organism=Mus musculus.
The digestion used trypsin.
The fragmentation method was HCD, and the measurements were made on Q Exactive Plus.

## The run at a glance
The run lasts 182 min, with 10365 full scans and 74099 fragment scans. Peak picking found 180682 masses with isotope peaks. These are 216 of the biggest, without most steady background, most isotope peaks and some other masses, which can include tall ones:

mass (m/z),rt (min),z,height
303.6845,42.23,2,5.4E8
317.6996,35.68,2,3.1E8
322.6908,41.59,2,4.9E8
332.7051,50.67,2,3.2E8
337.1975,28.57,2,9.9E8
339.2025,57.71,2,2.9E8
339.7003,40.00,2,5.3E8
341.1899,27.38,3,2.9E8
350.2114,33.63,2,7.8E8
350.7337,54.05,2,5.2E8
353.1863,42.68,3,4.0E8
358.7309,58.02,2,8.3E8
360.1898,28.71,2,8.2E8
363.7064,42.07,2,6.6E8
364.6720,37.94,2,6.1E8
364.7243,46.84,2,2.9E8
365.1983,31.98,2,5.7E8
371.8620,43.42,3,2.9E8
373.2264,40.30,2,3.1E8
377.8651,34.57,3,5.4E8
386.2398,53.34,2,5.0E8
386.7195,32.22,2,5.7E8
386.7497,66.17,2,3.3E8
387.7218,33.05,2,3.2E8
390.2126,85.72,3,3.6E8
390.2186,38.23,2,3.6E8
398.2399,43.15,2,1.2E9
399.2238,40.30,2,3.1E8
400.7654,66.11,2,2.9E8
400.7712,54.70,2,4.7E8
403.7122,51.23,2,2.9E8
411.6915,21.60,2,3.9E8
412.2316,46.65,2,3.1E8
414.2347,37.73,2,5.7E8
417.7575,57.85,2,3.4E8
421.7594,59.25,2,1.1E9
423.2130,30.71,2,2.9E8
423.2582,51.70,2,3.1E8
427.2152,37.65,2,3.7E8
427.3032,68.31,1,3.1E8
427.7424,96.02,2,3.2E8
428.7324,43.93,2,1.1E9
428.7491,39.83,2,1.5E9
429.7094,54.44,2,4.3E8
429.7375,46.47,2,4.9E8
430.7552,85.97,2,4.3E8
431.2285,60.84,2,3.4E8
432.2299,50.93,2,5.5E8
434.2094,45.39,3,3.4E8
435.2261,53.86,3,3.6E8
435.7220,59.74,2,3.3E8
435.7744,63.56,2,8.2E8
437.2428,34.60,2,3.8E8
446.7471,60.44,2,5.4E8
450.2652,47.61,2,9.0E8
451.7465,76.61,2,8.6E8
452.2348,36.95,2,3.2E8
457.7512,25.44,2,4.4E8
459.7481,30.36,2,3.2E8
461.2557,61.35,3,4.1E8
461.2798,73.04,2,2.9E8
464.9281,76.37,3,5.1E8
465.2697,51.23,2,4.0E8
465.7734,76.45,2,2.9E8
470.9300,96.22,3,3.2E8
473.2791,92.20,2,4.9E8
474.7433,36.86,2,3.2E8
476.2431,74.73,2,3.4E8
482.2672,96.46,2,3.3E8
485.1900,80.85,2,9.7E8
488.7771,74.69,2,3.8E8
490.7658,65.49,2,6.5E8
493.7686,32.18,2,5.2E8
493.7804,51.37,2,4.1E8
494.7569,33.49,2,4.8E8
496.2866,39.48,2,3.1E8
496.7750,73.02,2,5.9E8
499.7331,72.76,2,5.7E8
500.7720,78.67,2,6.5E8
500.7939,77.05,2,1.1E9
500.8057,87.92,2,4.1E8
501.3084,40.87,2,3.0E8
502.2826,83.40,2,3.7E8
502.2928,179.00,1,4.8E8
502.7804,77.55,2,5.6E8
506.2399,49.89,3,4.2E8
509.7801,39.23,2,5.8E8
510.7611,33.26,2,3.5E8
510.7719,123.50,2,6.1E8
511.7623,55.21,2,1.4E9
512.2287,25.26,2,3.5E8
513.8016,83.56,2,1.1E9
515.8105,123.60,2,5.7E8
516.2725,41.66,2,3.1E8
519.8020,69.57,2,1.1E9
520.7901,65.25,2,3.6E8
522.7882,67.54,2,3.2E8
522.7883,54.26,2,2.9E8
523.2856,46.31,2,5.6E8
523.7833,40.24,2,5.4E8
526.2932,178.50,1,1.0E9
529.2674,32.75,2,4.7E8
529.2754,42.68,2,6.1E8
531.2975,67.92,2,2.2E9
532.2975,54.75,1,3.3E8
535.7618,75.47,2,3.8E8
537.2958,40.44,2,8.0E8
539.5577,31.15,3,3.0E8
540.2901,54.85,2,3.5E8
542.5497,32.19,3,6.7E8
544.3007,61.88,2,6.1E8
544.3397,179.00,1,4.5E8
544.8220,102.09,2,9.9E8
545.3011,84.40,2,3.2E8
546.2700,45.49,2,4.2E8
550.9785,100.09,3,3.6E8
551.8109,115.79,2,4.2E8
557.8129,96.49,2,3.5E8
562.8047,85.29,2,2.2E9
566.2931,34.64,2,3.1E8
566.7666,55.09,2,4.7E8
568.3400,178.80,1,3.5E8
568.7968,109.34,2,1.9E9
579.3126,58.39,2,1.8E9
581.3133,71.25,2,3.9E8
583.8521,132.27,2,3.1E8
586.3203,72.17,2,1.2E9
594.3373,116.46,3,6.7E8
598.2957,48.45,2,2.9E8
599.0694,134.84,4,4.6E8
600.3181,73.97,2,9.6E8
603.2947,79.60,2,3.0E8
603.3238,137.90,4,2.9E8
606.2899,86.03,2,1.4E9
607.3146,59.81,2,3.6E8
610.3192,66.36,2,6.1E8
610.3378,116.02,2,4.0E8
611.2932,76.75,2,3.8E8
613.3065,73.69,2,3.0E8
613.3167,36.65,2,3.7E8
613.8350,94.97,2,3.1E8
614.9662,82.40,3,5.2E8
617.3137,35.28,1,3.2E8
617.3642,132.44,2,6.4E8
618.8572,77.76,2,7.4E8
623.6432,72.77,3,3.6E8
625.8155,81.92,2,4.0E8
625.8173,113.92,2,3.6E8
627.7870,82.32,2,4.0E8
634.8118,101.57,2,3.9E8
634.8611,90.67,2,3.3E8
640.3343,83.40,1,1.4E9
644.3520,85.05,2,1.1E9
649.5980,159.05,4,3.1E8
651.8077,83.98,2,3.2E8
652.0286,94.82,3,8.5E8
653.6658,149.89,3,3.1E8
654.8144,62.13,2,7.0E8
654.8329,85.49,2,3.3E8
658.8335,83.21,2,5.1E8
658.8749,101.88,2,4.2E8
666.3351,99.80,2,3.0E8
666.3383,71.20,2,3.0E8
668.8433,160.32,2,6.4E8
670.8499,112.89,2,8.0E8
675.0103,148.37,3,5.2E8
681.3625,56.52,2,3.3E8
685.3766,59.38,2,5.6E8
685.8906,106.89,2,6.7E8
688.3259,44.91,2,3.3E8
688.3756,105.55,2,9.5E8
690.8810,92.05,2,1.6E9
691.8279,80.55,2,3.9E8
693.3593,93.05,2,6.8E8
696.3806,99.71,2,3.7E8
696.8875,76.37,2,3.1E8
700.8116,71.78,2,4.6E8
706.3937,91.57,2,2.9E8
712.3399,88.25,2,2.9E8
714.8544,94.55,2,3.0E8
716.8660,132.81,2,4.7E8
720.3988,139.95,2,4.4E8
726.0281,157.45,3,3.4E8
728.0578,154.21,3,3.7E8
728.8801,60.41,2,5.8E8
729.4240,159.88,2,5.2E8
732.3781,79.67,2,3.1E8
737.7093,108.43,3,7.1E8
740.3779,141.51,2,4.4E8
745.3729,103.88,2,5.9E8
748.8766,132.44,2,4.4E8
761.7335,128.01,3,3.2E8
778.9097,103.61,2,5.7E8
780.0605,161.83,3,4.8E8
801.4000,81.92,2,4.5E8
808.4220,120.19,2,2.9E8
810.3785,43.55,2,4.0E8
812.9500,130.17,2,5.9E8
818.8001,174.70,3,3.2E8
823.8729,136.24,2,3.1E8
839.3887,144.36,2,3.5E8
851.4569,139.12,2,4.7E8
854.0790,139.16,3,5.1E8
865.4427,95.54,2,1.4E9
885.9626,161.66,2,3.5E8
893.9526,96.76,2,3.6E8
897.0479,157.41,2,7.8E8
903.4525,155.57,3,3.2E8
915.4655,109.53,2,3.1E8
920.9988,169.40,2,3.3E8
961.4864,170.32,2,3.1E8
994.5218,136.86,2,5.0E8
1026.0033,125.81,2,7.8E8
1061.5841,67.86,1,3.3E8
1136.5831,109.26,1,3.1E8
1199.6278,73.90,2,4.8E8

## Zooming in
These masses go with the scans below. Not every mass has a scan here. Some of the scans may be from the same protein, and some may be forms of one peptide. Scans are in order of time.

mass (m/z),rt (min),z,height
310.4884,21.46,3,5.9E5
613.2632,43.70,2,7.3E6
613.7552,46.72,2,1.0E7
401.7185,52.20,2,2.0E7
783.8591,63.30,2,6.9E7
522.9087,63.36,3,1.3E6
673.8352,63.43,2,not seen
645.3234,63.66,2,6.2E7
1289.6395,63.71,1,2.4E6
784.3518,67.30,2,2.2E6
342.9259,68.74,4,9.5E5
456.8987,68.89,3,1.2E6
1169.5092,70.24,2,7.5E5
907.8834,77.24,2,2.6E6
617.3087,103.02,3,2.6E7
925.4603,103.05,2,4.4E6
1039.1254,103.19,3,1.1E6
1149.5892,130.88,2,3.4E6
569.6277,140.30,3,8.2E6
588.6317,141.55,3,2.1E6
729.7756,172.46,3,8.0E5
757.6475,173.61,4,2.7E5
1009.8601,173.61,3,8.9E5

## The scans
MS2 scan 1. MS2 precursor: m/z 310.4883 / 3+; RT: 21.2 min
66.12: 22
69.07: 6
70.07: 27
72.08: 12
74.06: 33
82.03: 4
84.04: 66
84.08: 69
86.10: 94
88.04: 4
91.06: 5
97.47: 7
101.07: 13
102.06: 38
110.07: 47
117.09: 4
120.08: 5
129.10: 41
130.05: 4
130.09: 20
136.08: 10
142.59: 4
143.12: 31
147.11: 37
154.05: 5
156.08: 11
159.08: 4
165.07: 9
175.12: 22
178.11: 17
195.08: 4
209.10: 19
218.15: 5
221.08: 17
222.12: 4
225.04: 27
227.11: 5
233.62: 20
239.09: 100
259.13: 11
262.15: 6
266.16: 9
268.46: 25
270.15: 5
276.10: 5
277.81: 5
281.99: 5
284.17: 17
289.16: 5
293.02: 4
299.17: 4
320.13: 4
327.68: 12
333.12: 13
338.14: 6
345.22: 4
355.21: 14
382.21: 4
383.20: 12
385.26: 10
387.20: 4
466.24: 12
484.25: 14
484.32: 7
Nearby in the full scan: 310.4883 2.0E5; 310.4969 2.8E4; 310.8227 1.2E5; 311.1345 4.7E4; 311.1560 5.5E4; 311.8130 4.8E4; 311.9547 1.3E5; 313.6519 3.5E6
Possible peptides:
1) M(+15.99)QGLEAHK | 0.99
Labelled peaks: 74.06 is y1^2+, 84.04 is imm E-H2O, 84.08 is imm K-NH3, 86.10 is imm L/I, 101.07 is imm Q, 102.06 is imm E, 110.07 is imm H, 129.10 is y1-H2O, 130.09 is y1-NH3, 142.59 is y2^2+, 147.11 is y1, 178.11 is y3^2+, 233.62 is y4-H2O^2+, 266.16 is y2-H2O, 276.10 is b2, 284.17 is y2, 289.16 is parent-CH4SO^3+, 299.17 is y5^2+, 320.13 is int. EAH-H2O, 327.68 is y6^2+, 333.12 is b3, 338.14 is int. EAH, 355.21 is y3, 382.21 is b4-CH4SO, 383.20 is y7-NH3^2+, 466.24 is y4-H2O, 484.25 is y4

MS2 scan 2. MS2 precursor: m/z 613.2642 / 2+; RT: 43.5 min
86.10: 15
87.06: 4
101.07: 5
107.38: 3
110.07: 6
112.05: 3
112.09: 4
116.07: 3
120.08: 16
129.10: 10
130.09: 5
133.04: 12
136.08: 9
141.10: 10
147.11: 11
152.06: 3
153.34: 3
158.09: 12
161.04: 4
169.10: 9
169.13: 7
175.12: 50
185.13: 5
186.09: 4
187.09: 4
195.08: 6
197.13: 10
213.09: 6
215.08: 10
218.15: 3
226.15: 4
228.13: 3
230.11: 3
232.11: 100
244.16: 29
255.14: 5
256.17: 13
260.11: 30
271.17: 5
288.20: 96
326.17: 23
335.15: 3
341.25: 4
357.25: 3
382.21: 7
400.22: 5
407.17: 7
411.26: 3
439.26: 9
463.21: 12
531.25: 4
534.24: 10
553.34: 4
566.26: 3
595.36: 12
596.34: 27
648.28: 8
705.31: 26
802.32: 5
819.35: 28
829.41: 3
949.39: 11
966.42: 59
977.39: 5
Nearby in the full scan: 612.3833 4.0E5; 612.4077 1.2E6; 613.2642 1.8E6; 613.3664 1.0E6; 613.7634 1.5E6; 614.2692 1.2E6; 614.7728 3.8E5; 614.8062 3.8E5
Possible peptides:
1) C(+57.02)VFNGNAGAC(+57.02)R | 0.99
Labelled peaks: 87.06 is imm N, 112.09 is imm R-NH3, 120.08 is imm F, 133.04 is a1, 158.09 is y1-NH3, 175.12 is y1, 186.09 is int. NA, 232.11 is a2, 260.11 is b2, 335.15 is y2, 407.17 is b3, 463.21 is y4, 534.24 is y5, 648.28 is y6, 705.31 is y7, 802.32 is b8-H2O, 819.35 is y8, 949.39 is y9-NH3, 966.42 is y9

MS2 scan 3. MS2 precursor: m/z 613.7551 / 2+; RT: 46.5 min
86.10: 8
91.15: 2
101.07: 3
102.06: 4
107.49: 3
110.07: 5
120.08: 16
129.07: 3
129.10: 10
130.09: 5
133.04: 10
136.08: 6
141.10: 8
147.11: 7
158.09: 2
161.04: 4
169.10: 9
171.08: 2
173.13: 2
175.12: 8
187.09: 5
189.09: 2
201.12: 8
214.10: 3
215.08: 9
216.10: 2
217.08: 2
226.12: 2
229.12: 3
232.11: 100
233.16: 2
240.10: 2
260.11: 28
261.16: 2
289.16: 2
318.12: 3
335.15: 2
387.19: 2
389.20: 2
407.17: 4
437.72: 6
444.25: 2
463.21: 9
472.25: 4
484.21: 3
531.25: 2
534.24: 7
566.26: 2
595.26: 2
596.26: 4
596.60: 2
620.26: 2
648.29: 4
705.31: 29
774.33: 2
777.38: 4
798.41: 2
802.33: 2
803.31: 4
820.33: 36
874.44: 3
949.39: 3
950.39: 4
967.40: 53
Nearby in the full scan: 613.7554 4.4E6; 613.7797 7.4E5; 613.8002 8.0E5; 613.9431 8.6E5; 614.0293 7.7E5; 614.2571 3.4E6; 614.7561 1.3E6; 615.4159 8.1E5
Against scan 2, this peptide measures about 0.98 Da heavier. Recurring here: that scan's b2, b3, y1, y2, y4, y5, y6 and y7. Shifted by that mass: that scan's y8 to 820.33, y9 to 967.40.
Possible peptides:
1) C(+57.02)VFN(+0.98)GNAGAC(+57.02)R | 0.99
Labelled peaks: 101.07 is int. AG-CO, 120.08 is imm F, 129.07 is int. AG, 133.04 is a1, 158.09 is y1-NH3, 175.12 is y1, 232.11 is a2, 260.11 is b2, 318.12 is y2-NH3, 335.15 is y2, 407.17 is b3, 463.21 is y4, 484.21 is y9^2+, 534.24 is y5, 648.29 is y6, 705.31 is y7, 803.31 is b8-H2O, 820.33 is y8, 967.40 is y9

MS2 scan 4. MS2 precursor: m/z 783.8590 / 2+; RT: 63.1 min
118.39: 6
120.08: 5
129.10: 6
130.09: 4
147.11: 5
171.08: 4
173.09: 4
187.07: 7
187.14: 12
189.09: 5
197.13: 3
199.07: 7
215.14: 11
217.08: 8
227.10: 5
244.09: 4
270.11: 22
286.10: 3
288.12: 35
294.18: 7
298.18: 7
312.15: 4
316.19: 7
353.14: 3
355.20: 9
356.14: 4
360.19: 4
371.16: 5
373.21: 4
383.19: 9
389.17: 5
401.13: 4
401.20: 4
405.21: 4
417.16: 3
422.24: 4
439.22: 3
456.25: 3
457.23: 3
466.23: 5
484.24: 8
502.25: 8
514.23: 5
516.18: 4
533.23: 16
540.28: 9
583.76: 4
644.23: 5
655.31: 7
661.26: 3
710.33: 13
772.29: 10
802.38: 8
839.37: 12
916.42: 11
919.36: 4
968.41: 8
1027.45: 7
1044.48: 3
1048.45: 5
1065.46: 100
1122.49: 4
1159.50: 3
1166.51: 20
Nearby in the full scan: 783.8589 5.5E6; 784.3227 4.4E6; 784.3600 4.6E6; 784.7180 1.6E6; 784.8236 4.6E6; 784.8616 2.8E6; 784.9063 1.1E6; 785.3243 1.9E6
Possible peptides:
1) ADTLTPEEC(+57.02)QQFK | 0.99
Labelled peaks: 120.08 is imm F, 129.10 is y1-H2O, 130.09 is y1-NH3, 147.11 is y1, 187.07 is b2, 187.14 is int. TL-CO, 189.09 is int. DT-CO, 197.13 is int. TL-H2O, 199.07 is int. DT-H2O, 215.14 is int. TL, 217.08 is int. DT, 227.10 is int. PE, 270.11 is b3-H2O, 288.12 is b3, 294.18 is y2, 298.18 is int. TLT-H2O, 316.19 is int. TLT, 356.14 is int. PEE, 373.21 is a4, 383.19 is b4-H2O, 401.20 is b4, 405.21 is y3-NH3, 417.16 is int. C(+57.02)QQ, 422.24 is y3, 484.24 is b5-H2O, 502.25 is b5, 516.18 is int. PEEC(+57.02), 533.23 is y8^2+, 583.76 is y9^2+, 710.33 is y5, 772.29 is int. PEEC(+57.02)QQ, 839.37 is y6, 968.41 is y7, 1065.46 is y8, 1166.51 is y9

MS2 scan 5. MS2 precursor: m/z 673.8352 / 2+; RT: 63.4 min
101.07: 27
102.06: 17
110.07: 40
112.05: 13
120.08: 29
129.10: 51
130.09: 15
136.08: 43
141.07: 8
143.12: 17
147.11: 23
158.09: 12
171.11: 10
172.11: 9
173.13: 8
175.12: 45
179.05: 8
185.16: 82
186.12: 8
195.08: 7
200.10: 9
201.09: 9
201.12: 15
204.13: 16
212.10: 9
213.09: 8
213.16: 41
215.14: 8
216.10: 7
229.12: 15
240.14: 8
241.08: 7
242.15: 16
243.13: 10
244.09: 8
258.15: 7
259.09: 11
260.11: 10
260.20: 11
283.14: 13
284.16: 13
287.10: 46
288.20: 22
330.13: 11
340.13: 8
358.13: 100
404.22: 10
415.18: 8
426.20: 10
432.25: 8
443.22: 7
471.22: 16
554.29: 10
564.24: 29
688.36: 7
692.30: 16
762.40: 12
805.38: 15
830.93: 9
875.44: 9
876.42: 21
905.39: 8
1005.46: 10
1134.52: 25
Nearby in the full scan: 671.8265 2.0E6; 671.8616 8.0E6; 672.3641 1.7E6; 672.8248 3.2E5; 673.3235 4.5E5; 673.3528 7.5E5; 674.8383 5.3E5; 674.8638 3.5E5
Possible peptides:
1) LVEEAIQC(+57.02)AE(+57.02)K | 0.65
Labelled peaks: 101.07 is imm Q, 102.06 is imm E, 129.10 is y1-H2O, 130.09 is y1-NH3, 147.11 is y1, 185.16 is a2, 213.16 is b2, 404.22 is y3, 564.24 is y4, 692.30 is y5, 805.38 is y6, 876.42 is y7, 1005.46 is y8, 1134.52 is y9

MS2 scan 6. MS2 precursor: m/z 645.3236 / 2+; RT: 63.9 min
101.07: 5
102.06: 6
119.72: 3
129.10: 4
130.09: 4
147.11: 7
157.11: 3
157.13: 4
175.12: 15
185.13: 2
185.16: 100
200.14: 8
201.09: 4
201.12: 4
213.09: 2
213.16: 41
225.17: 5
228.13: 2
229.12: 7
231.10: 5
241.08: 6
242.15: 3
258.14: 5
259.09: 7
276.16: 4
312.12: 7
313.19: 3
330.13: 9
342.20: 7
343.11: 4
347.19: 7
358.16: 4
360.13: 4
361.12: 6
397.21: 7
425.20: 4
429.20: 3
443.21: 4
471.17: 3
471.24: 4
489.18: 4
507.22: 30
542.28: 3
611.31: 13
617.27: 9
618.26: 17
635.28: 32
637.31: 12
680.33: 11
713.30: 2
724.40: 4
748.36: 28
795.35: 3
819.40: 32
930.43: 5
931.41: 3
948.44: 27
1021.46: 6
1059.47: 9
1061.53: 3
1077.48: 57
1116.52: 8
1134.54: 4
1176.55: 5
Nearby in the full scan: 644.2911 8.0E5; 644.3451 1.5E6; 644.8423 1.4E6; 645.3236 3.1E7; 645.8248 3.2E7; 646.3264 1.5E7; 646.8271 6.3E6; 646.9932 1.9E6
Possible peptides:
1) LVEEAIQC(+57.02)AEK | 0.99
Labelled peaks: 101.07 is imm Q, 102.06 is imm E, 129.10 is y1-H2O, 130.09 is y1-NH3, 147.11 is y1, 157.13 is int. AI-CO, 185.13 is int. AI, 185.16 is a2, 201.09 is int. EA, 201.12 is int. VE-CO, 213.16 is b2, 229.12 is int. VE, 231.10 is int. EE-CO, 241.08 is int. EE-H2O, 242.15 is int. IQ, 258.14 is y2-H2O, 259.09 is int. EE, 276.16 is y2, 312.12 is int. EEA-H2O, 313.19 is int. AIQ, 330.13 is int. EEA, 342.20 is b3, 343.11 is int. C(+57.02)AE-H2O, 347.19 is y3, 358.16 is int. VEE, 360.13 is int. QC(+57.02)A, 361.12 is int. C(+57.02)AE, 429.20 is int. VEEA, 443.21 is int. EEAI, 471.24 is b4, 489.18 is int. QC(+57.02)AE, 507.22 is y4, 542.28 is b5, 617.27 is y5-H2O, 618.26 is y5-NH3, 635.28 is y5, 748.36 is y6, 819.40 is y7, 930.43 is y8-H2O, 931.41 is y8-NH3, 948.44 is y8, 1059.47 is y9-H2O, 1077.48 is y9, 1176.55 is y10
Probable co-eluting peptide: RLPEDLYNDR, 2+, precursor 645.83. Ions: 175.12 is y1, 611.31 is b5, 680.33 is y5, 724.40 is b6, 1116.52 is b9, 1134.54 is y9

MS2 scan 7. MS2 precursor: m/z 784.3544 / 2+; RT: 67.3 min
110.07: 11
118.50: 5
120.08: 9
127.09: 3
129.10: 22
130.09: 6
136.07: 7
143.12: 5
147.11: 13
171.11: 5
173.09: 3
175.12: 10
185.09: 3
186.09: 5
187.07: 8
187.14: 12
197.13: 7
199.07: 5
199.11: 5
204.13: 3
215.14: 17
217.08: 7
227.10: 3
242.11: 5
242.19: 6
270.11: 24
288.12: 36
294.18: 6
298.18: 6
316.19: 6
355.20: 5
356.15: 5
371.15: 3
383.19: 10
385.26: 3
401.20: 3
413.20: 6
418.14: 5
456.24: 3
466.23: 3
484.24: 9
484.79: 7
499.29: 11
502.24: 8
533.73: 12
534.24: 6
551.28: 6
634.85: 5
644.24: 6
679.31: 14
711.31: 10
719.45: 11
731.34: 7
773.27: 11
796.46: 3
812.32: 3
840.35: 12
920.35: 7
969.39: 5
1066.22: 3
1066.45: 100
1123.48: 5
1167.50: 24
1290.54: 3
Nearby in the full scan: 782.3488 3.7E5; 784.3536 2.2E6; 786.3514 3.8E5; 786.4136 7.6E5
Relative to scan 4, the neutral mass is about 0.99 Da heavier. Recurring here: that scan's b2, b3, b4, y1 and y2. Moved by the same mass, divided by the ion's charge: scan 4's y5 to 711.31, y6 to 840.35, y7 to 969.39, y8 to 1066.45, y8^2+ to 533.73.
Possible peptides:
1) ADTLTPEEC(+57.02)QQ(+0.98)FK | 0.50
2) ADTLTPEEC(+57.02)Q(+0.98)QFK | 0.45
The site of the modification is ambiguous.
Labelled peaks for the leading candidate: 120.08 is imm F, 129.10 is y1-H2O, 130.09 is y1-NH3, 147.11 is y1, 171.11 is int. TP-CO, 187.07 is b2, 187.14 is int. TL-CO, 197.13 is int. TL-H2O, 199.07 is int. DT-H2O, 199.11 is int. TP, 215.14 is int. TL, 217.08 is int. DT, 227.10 is int. PE, 270.11 is b3-H2O, 288.12 is b3, 294.18 is y2, 298.18 is int. TLT-H2O, 316.19 is int. TLT, 356.15 is int. PEE, 383.19 is b4-H2O, 401.20 is b4, 418.14 is int. EC(+57.02)Q, 484.24 is b5-H2O, 533.73 is y8^2+, 551.28 is y4, 644.24 is int. PEEC(+57.02)Q, 711.31 is y5, 773.27 is int. PEEC(+57.02)QQ(+0.98), 840.35 is y6, 969.39 is y7, 1066.45 is y8, 1167.50 is y9

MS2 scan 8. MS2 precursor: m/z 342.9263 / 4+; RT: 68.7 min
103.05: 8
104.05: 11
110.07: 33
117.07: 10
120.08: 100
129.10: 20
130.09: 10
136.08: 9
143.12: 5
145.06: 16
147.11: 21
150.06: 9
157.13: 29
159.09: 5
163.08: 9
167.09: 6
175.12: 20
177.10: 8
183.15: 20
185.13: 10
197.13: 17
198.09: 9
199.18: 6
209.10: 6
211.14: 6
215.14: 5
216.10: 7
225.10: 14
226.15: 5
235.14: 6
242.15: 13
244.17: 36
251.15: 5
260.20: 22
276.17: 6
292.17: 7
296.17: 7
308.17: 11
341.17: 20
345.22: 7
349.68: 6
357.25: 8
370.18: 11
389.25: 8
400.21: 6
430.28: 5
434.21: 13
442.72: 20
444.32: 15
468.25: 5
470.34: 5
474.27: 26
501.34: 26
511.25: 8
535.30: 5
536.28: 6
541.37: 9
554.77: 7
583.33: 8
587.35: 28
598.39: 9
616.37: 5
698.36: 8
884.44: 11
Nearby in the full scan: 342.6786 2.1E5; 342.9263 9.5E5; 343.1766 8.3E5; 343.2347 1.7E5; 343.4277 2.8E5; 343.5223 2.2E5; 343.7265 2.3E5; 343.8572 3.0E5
Possible peptides:
1) FLSHWDH(+57.02)ITR | 0.90
Labelled peaks: 110.07 is imm H, 120.08 is imm F, 159.09 is imm W, 175.12 is y1, 276.17 is y2, 292.17 is y4^2+, 341.17 is y7^3+, 349.68 is y5^2+, 370.18 is y8^3+, 389.25 is y3, 434.21 is y6-NH3^2+, 442.72 is y6^2+, 511.25 is y7^2+, 554.77 is y8^2+, 583.33 is y4, 698.36 is y5, 884.44 is y6

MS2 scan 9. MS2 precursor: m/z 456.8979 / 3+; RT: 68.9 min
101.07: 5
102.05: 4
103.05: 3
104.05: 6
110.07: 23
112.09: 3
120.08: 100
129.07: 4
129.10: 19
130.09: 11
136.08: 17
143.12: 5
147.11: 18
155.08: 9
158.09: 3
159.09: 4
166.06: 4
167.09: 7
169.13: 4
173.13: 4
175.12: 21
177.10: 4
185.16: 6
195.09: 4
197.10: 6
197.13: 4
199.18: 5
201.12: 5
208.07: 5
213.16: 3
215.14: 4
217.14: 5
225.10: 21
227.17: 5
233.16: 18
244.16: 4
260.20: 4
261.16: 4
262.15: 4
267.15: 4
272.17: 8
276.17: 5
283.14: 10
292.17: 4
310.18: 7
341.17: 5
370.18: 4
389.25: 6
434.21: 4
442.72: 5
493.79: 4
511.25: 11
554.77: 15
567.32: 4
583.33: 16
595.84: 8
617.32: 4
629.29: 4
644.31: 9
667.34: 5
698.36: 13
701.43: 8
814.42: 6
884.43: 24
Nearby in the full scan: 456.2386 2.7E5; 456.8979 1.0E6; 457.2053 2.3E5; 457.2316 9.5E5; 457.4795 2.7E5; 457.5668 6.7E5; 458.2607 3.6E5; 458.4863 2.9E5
The same neutral mass as scan 8, at another charge and at about the same time. The peaks in common include scan 8's y4, y4^2+, y5, y6, y6^2+, y7^2+, y8^2+ and y8^3+.
Possible peptides:
1) FLSHWDH(+57.02)ITR | 0.90
Labelled peaks: 110.07 is imm H, 112.09 is imm R-NH3, 120.08 is imm F, 158.09 is y1-NH3, 159.09 is imm W, 173.13 is int. LS-CO, 175.12 is y1, 197.10 is int. SH-CO, 197.13 is int. IT-H2O, 201.12 is int. LS, 215.14 is int. IT, 225.10 is int. SH, 233.16 is a2, 261.16 is b2, 276.17 is y2, 292.17 is y4^2+, 341.17 is y5-NH3^2+, 370.18 is y8^3+, 389.25 is y3, 434.21 is y6-NH3^2+, 442.72 is y6^2+, 511.25 is y7^2+, 554.77 is y8^2+, 583.33 is y4, 698.36 is y5, 884.43 is y6

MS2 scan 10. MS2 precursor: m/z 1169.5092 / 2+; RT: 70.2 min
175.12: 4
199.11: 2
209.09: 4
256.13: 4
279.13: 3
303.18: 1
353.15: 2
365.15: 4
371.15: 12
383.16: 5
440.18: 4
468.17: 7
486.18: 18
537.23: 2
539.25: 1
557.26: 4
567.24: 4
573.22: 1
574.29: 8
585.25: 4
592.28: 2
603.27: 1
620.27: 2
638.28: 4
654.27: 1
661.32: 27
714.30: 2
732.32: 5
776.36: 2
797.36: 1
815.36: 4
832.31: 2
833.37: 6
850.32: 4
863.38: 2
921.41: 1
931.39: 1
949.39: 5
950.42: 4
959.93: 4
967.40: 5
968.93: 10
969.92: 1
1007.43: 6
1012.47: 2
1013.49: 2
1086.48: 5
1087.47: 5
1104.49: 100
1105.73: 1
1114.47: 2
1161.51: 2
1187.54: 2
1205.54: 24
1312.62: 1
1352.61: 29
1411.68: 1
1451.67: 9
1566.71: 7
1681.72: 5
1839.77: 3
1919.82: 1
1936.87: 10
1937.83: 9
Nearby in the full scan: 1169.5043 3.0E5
Possible peptides:
1) EPSSPGTDDVFTPGSSDSPSSQR selected as M+1 | 0.99
Labelled peaks: 175.12 is y1, 199.11 is a2, 209.09 is b2-H2O, 256.13 is int. PGT, 303.18 is y2, 371.15 is int. PGTD, 383.16 is b4-H2O, 486.18 is int. PGTDD, 537.23 is b6-H2O, 557.26 is y5-NH3, 574.29 is y5, 585.25 is int. PGTDDV, 603.27 is y12^2+, 638.28 is b7-H2O, 661.32 is y6, 776.36 is y7, 863.38 is y8, 950.42 is y9, 959.93 is y19-H2O^2+, 967.40 is b10-H2O, 968.93 is y19^2+, 1007.43 is y10, 1086.48 is y11-H2O, 1087.47 is y11-NH3, 1104.49 is y11, 1114.47 is b11-H2O, 1187.54 is y12-H2O, 1205.54 is y12, 1352.61 is y13, 1451.67 is y14, 1566.71 is y15, 1681.72 is y16, 1839.77 is y18, 1919.82 is y19-NH3, 1936.87 is y19

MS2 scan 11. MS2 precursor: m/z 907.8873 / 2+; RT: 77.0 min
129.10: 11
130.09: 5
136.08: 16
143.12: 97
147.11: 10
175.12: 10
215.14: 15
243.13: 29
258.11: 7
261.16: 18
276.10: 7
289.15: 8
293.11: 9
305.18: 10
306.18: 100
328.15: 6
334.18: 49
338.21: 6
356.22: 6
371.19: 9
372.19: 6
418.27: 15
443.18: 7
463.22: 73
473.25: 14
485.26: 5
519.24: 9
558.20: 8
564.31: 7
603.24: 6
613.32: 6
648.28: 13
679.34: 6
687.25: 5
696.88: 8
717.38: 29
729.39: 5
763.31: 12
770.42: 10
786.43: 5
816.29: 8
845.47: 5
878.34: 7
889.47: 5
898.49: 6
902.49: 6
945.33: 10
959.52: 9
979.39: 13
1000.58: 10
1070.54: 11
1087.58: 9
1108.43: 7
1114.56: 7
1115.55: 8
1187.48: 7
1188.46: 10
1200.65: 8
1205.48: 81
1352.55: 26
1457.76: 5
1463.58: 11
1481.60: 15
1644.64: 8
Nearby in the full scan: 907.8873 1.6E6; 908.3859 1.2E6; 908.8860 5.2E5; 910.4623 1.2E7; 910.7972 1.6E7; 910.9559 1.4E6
Possible peptides:
1) (+57.02)-IYEFPETDDEEENK | 0.80
Labelled peaks: 129.10 is y1-H2O, 130.09 is y1-NH3, 136.08 is imm Y, 143.12 is a1, 147.11 is y1, 261.16 is y2, 293.11 is int. YE, 306.18 is a2, 328.15 is int. PET, 334.18 is b2, 372.19 is y3-H2O, 443.18 is int. PETD, 463.22 is b3, 519.24 is y4, 558.20 is int. PETDD, 603.24 is y10^2+, 648.28 is y5, 687.25 is int. PETDDE, 763.31 is y6, 878.34 is y7, 979.39 is y8, 1108.43 is y9, 1187.48 is y10-H2O, 1188.46 is y10-NH3, 1205.48 is y10, 1352.55 is y11, 1463.58 is y12-H2O, 1481.60 is y12, 1644.64 is y13

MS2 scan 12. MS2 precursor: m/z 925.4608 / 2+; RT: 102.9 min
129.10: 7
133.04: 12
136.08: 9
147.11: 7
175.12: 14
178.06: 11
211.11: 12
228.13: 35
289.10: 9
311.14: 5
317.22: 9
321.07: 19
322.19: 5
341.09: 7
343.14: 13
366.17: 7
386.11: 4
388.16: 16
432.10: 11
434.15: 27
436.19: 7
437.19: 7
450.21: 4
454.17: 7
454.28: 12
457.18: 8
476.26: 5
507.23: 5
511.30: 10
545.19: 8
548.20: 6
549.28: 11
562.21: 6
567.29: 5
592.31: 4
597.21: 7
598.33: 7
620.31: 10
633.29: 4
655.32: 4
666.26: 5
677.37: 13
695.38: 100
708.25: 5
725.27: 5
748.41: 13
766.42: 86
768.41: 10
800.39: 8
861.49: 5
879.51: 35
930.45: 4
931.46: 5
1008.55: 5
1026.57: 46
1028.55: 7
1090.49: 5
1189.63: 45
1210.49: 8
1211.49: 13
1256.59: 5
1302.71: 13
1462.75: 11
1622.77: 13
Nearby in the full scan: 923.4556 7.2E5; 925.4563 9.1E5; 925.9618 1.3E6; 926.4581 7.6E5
Possible peptides:
1) VQC(+57.02)C(+57.02)LYFIAPSGHGLK | 0.99
Labelled peaks: 129.10 is y1-H2O, 133.04 is imm C(cam), 136.08 is imm Y, 147.11 is y1, 211.11 is b2-NH3, 228.13 is b2, 289.10 is int. QC(+57.02), 311.14 is int. YF, 317.22 is y3, 321.07 is int. C(+57.02)C(+57.02), 388.16 is b3, 434.15 is int. C(+57.02)C(+57.02)L, 436.19 is int. PSGHG, 437.19 is int. C(+57.02)LY, 454.28 is y4, 511.30 is y5, 548.20 is b4, 549.28 is int. PSGHGL, 562.21 is int. QC(+57.02)C(+57.02)L, 598.33 is y6, 677.37 is y7-H2O, 695.38 is y7, 748.41 is y8-H2O, 766.42 is y8, 861.49 is y9-H2O, 879.51 is y9, 1008.55 is y10-H2O, 1026.57 is y10, 1189.63 is y11, 1302.71 is y12, 1462.75 is y13, 1622.77 is y14

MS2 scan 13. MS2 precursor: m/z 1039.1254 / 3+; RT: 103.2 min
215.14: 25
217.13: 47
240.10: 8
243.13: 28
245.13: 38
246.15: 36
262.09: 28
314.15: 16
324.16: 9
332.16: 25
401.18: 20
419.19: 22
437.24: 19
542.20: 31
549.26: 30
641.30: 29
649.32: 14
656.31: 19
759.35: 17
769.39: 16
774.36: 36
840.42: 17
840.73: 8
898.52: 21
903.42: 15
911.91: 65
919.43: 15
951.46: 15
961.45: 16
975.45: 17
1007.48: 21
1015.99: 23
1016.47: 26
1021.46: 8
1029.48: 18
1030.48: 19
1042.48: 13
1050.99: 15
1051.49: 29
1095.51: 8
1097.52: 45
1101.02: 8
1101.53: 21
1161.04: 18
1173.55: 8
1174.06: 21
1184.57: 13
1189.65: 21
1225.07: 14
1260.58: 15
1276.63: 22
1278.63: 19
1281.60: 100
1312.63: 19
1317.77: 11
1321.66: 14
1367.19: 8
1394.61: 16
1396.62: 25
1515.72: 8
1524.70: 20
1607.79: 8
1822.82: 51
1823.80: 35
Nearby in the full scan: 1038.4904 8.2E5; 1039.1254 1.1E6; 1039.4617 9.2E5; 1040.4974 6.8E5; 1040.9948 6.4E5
Possible peptides:
1) TC(+57.02)YNQEGIIDVPAEEDPSPC(+57.02)ALETGHGR | 0.90
Labelled peaks: 262.09 is b2, 549.26 is y10^2+, 641.30 is y12^2+, 656.31 is y6, 769.39 is y7, 840.42 is y8, 911.91 is y17^2+, 961.45 is y18^2+, 1097.52 is y10, 1184.57 is y11, 1225.07 is y23^2+, 1281.60 is y12, 1396.62 is y13, 1822.82 is y17

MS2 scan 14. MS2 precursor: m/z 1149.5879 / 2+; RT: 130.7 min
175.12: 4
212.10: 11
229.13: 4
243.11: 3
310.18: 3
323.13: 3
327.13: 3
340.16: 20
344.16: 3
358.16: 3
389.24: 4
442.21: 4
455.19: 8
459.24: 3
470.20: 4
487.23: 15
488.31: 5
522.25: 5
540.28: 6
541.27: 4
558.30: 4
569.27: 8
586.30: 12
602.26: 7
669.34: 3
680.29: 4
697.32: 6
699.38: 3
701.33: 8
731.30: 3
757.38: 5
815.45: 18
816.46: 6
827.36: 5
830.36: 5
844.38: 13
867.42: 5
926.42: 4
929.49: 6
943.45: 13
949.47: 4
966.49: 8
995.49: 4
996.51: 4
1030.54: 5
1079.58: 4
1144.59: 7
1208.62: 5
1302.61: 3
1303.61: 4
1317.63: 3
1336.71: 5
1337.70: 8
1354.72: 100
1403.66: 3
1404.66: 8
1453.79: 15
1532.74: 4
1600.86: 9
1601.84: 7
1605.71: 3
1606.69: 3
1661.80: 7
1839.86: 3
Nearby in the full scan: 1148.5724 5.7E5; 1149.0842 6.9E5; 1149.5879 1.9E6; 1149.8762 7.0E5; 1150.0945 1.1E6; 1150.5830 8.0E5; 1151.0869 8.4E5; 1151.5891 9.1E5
Possible peptides: unassigned

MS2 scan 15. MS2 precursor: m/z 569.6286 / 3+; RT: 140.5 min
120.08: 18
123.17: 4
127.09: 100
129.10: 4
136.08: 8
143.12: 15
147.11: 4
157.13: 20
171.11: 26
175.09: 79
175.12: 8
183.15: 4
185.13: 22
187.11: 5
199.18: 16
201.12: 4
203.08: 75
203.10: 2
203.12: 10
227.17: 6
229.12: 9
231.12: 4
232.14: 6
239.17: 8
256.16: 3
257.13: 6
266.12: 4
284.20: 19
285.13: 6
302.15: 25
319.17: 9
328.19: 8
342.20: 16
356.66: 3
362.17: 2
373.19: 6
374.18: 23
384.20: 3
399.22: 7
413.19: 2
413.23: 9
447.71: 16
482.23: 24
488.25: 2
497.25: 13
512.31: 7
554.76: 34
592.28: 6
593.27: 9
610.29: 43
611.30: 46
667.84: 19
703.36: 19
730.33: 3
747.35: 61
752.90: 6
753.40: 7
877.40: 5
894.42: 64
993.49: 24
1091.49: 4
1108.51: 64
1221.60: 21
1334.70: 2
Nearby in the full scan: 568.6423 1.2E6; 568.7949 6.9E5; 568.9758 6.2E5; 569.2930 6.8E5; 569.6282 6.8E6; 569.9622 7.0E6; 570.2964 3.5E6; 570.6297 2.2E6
Possible peptides:
1) AMVALIDVFHQYSGR | 0.99
Labelled peaks: 120.08 is imm F, 136.08 is imm Y, 143.12 is int. VA-CO, 157.13 is int. AL-CO, 171.11 is int. VA, 175.09 is a2, 175.12 is y1, 185.13 is int. AL, 199.18 is int. LI-CO, 201.12 is int. ID-CO, 203.08 is b2, 203.12 is int. MV-CO, 227.17 is int. LI, 229.12 is int. ID, 231.12 is int. MV, 232.14 is y2, 266.12 is int. HQ, 284.20 is int. VAL, 285.13 is int. FH, 302.15 is b3, 319.17 is y3, 328.19 is int. IDV, 342.20 is int. LID, 362.17 is int. DVF, 373.19 is b4, 374.18 is y6^2+, 384.20 is int. VFH, 413.19 is int. FHQ, 447.71 is y7^2+, 482.23 is y4, 497.25 is y8^2+, 554.76 is y9^2+, 592.28 is y5-H2O, 593.27 is y5-NH3, 610.29 is y5, 611.30 is y10^2+, 667.84 is y11^2+, 703.36 is y12^2+, 730.33 is y6-NH3, 747.35 is y6, 752.90 is y13^2+, 753.40 is y13^2+ iso1, 877.40 is y7-NH3, 894.42 is y7, 993.49 is y8, 1091.49 is y9-NH3, 1108.51 is y9, 1221.60 is y10

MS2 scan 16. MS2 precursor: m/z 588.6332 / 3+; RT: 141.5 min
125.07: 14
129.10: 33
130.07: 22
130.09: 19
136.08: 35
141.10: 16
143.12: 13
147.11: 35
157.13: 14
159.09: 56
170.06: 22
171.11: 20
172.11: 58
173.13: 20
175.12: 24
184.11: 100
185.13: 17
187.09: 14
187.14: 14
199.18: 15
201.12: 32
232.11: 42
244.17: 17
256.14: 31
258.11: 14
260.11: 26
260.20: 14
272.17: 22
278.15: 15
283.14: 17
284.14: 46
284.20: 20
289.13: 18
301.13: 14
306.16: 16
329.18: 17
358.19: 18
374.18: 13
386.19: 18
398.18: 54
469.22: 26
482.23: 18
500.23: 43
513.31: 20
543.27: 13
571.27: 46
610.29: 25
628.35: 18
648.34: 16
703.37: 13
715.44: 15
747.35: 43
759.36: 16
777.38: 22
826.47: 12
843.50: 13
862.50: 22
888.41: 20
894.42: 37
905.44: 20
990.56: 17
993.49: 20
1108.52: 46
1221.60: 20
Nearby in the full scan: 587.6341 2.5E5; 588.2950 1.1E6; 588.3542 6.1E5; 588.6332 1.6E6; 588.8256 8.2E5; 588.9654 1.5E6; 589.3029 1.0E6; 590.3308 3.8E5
Compared with scan 15, this peptide measures about 57.01 Da heavier. Shared peaks include scan 15's y5, y6, y6^2+, y7, y8, y9, y10 and y12^2+. Shifted by that mass: scan 15's b2 to 260.11.
Possible peptides:
1) (+57.02)-AMVALIDVFHQYSGR | 0.55
2) AM(+57.02)VALIDVFHQYSGR | 0.10
The site of the modification is ambiguous.
Labelled peaks for the leading candidate: 136.08 is imm Y, 175.12 is y1, 232.11 is a2, 260.11 is b2, 284.20 is int. VAL, 374.18 is y6^2+, 482.23 is y4, 610.29 is y5, 703.37 is y12^2+, 747.35 is y6, 894.42 is y7, 993.49 is y8, 1108.52 is y9, 1221.60 is y10

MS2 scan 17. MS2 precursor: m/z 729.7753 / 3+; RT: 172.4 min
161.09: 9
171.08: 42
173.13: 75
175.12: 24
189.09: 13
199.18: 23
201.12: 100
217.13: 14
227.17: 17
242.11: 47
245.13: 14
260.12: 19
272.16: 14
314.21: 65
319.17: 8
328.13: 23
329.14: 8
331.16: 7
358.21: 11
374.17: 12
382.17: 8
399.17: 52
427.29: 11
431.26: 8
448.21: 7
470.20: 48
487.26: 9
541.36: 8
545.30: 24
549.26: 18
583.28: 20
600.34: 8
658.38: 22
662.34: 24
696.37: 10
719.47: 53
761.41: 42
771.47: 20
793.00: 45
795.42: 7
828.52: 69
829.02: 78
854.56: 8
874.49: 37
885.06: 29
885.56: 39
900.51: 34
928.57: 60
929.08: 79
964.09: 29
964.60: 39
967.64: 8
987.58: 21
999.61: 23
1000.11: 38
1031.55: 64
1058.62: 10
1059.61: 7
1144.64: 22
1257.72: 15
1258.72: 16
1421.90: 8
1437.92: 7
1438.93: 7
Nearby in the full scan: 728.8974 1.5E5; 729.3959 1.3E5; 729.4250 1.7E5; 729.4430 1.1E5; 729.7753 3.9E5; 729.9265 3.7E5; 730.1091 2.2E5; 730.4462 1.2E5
Possible peptides:
1) STAASLAFPFLLLLTVPLRR selected as M+1 | 0.99
Labelled peaks: 161.09 is a2, 171.08 is b2-H2O, 175.12 is y1, 189.09 is b2, 242.11 is b3-H2O, 260.12 is b3, 272.16 is int. ASL, 314.21 is int. LTV, 331.16 is b4, 358.21 is int. PFL, 427.29 is int. LLTV, 541.36 is y4, 719.47 is y12^2+, 793.00 is y13^2+, 828.52 is y14^2+, 829.02 is y14^2+ iso1, 854.56 is y7, 885.06 is y15^2+, 885.56 is y15^2+ iso1, 928.57 is y16^2+, 929.08 is y16^2+ iso1, 964.09 is y17^2+, 964.60 is y17^2+ iso1, 967.64 is y8, 999.61 is y18^2+, 1000.11 is y18^2+ iso1, 1437.92 is y12, 1438.93 is y12 iso1

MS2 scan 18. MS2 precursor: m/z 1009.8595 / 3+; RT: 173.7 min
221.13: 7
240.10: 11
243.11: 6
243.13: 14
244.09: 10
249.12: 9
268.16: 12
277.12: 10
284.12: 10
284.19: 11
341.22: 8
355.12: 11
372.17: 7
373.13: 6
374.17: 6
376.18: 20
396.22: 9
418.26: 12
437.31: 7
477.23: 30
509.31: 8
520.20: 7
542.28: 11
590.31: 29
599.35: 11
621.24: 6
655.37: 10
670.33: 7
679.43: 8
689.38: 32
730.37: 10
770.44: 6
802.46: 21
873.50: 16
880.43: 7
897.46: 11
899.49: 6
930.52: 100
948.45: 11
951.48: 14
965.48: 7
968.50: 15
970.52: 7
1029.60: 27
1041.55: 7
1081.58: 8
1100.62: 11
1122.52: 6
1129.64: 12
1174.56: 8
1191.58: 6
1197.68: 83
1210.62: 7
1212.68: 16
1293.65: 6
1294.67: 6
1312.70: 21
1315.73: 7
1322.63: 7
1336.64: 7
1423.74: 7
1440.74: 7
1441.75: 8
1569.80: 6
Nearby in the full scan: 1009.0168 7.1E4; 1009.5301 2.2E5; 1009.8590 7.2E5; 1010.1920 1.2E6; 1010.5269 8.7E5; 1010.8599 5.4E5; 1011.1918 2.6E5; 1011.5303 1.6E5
Possible peptides:
1) GLIEELNQALETFEQDPAVGAIVLTGGDK | 0.99
Labelled peaks: 221.13 is int. TF-CO, 243.11 is int. NQ, 243.13 is int. IE, 244.09 is int. QD, 249.12 is int. TF, 268.16 is int. PAV, 277.12 is int. FE, 284.12 is int. DPA, 284.19 is b3, 341.22 is int. VGAI, 355.12 is int. EQD-H2O, 372.17 is int. IEE, 373.13 is int. EQD, 376.18 is y4, 396.22 is int. PAVGA, 477.23 is y5, 509.31 is int. PAVGAI, 542.28 is b5, 590.31 is y6, 599.35 is y13^2+, 655.37 is b6, 689.38 is y7, 802.46 is y8, 873.50 is y9, 880.43 is b8-NH3, 897.46 is b8, 930.52 is y10, 951.48 is b9-NH3, 965.48 is y19-NH3^2+, 968.50 is b9, 1029.60 is y11, 1081.58 is b10, 1100.62 is y12, 1197.68 is y13, 1210.62 is b11, 1293.65 is b12-H2O, 1294.67 is y14-H2O, 1312.70 is y14, 1423.74 is y15-NH3, 1440.74 is y15, 1441.75 is y15 iso1, 1569.80 is y16

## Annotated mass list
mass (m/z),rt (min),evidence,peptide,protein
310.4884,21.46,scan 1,M(+15.99)QGLEAHK,Slc25a1
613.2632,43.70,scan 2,C(+57.02)VFNGNAGAC(+57.02)R,Syngr3
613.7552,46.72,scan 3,C(+57.02)VFN(+0.98)GNAGAC(+57.02)R,Syngr3
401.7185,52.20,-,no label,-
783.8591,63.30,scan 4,ADTLTPEEC(+57.02)QQFK,Septin7
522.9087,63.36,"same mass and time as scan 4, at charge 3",ADTLTPEEC(+57.02)QQFK,Septin7
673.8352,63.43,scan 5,LVEEAIQC(+57.02)AE(+57.02)K (uncertain),"Echs1, if the peptide is right"
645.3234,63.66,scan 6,LVEEAIQC(+57.02)AEK,Echs1
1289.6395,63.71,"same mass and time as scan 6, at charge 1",LVEEAIQC(+57.02)AEK,Echs1
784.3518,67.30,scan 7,ADTLTPEEC(+57.02)QQ(+0.98)FK (site uncertain),Septin7
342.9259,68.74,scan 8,FLSHWDH(+57.02)ITR,Echs1
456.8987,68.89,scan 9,FLSHWDH(+57.02)ITR,Echs1
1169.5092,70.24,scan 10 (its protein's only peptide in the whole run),EPSSPGTDDVFTPGSSDSPSSQR selected as M+1,Slc9a1 (rests on one peptide)
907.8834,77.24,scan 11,(+57.02)-IYEFPETDDEEENK (uncertain),"Septin7, if the peptide is right"
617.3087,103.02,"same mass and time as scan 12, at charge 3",VQC(+57.02)C(+57.02)LYFIAPSGHGLK,Septin7
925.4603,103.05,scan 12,VQC(+57.02)C(+57.02)LYFIAPSGHGLK,Septin7
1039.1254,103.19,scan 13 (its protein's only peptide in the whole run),TC(+57.02)YNQEGIIDVPAEEDPSPC(+57.02)ALETGHGR,Cacna1c (rests on one peptide)
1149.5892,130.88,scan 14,no label,-
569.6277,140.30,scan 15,AMVALIDVFHQYSGR,S100b
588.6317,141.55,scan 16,(+57.02)-AMVALIDVFHQYSGR (uncertain),"S100b, if the peptide is right"
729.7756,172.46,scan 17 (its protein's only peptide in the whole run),STAASLAFPFLLLLTVPLRR selected as M+1,Slc4a3 (rests on one peptide)
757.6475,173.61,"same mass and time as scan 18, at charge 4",GLIEELNQALETFEQDPAVGAIVLTGGDK,Echs1
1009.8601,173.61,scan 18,GLIEELNQALETFEQDPAVGAIVLTGGDK,Echs1

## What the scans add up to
- Scans 4, 7 and 12: 2 peptides of Septin-7 (Septin7, O55131). These scans cover residues 157-172 and 195-207 of its 436 residues. Scan 11 may belong here too.
- Scans 6, 8, 9 and 18: 3 peptides of Enoyl-CoA hydratase, mitochondrial (Echs1, Q8BH95). These scans cover residues 64-92, 116-125 and 218-228 of its 290 residues. Scan 5 may belong here too.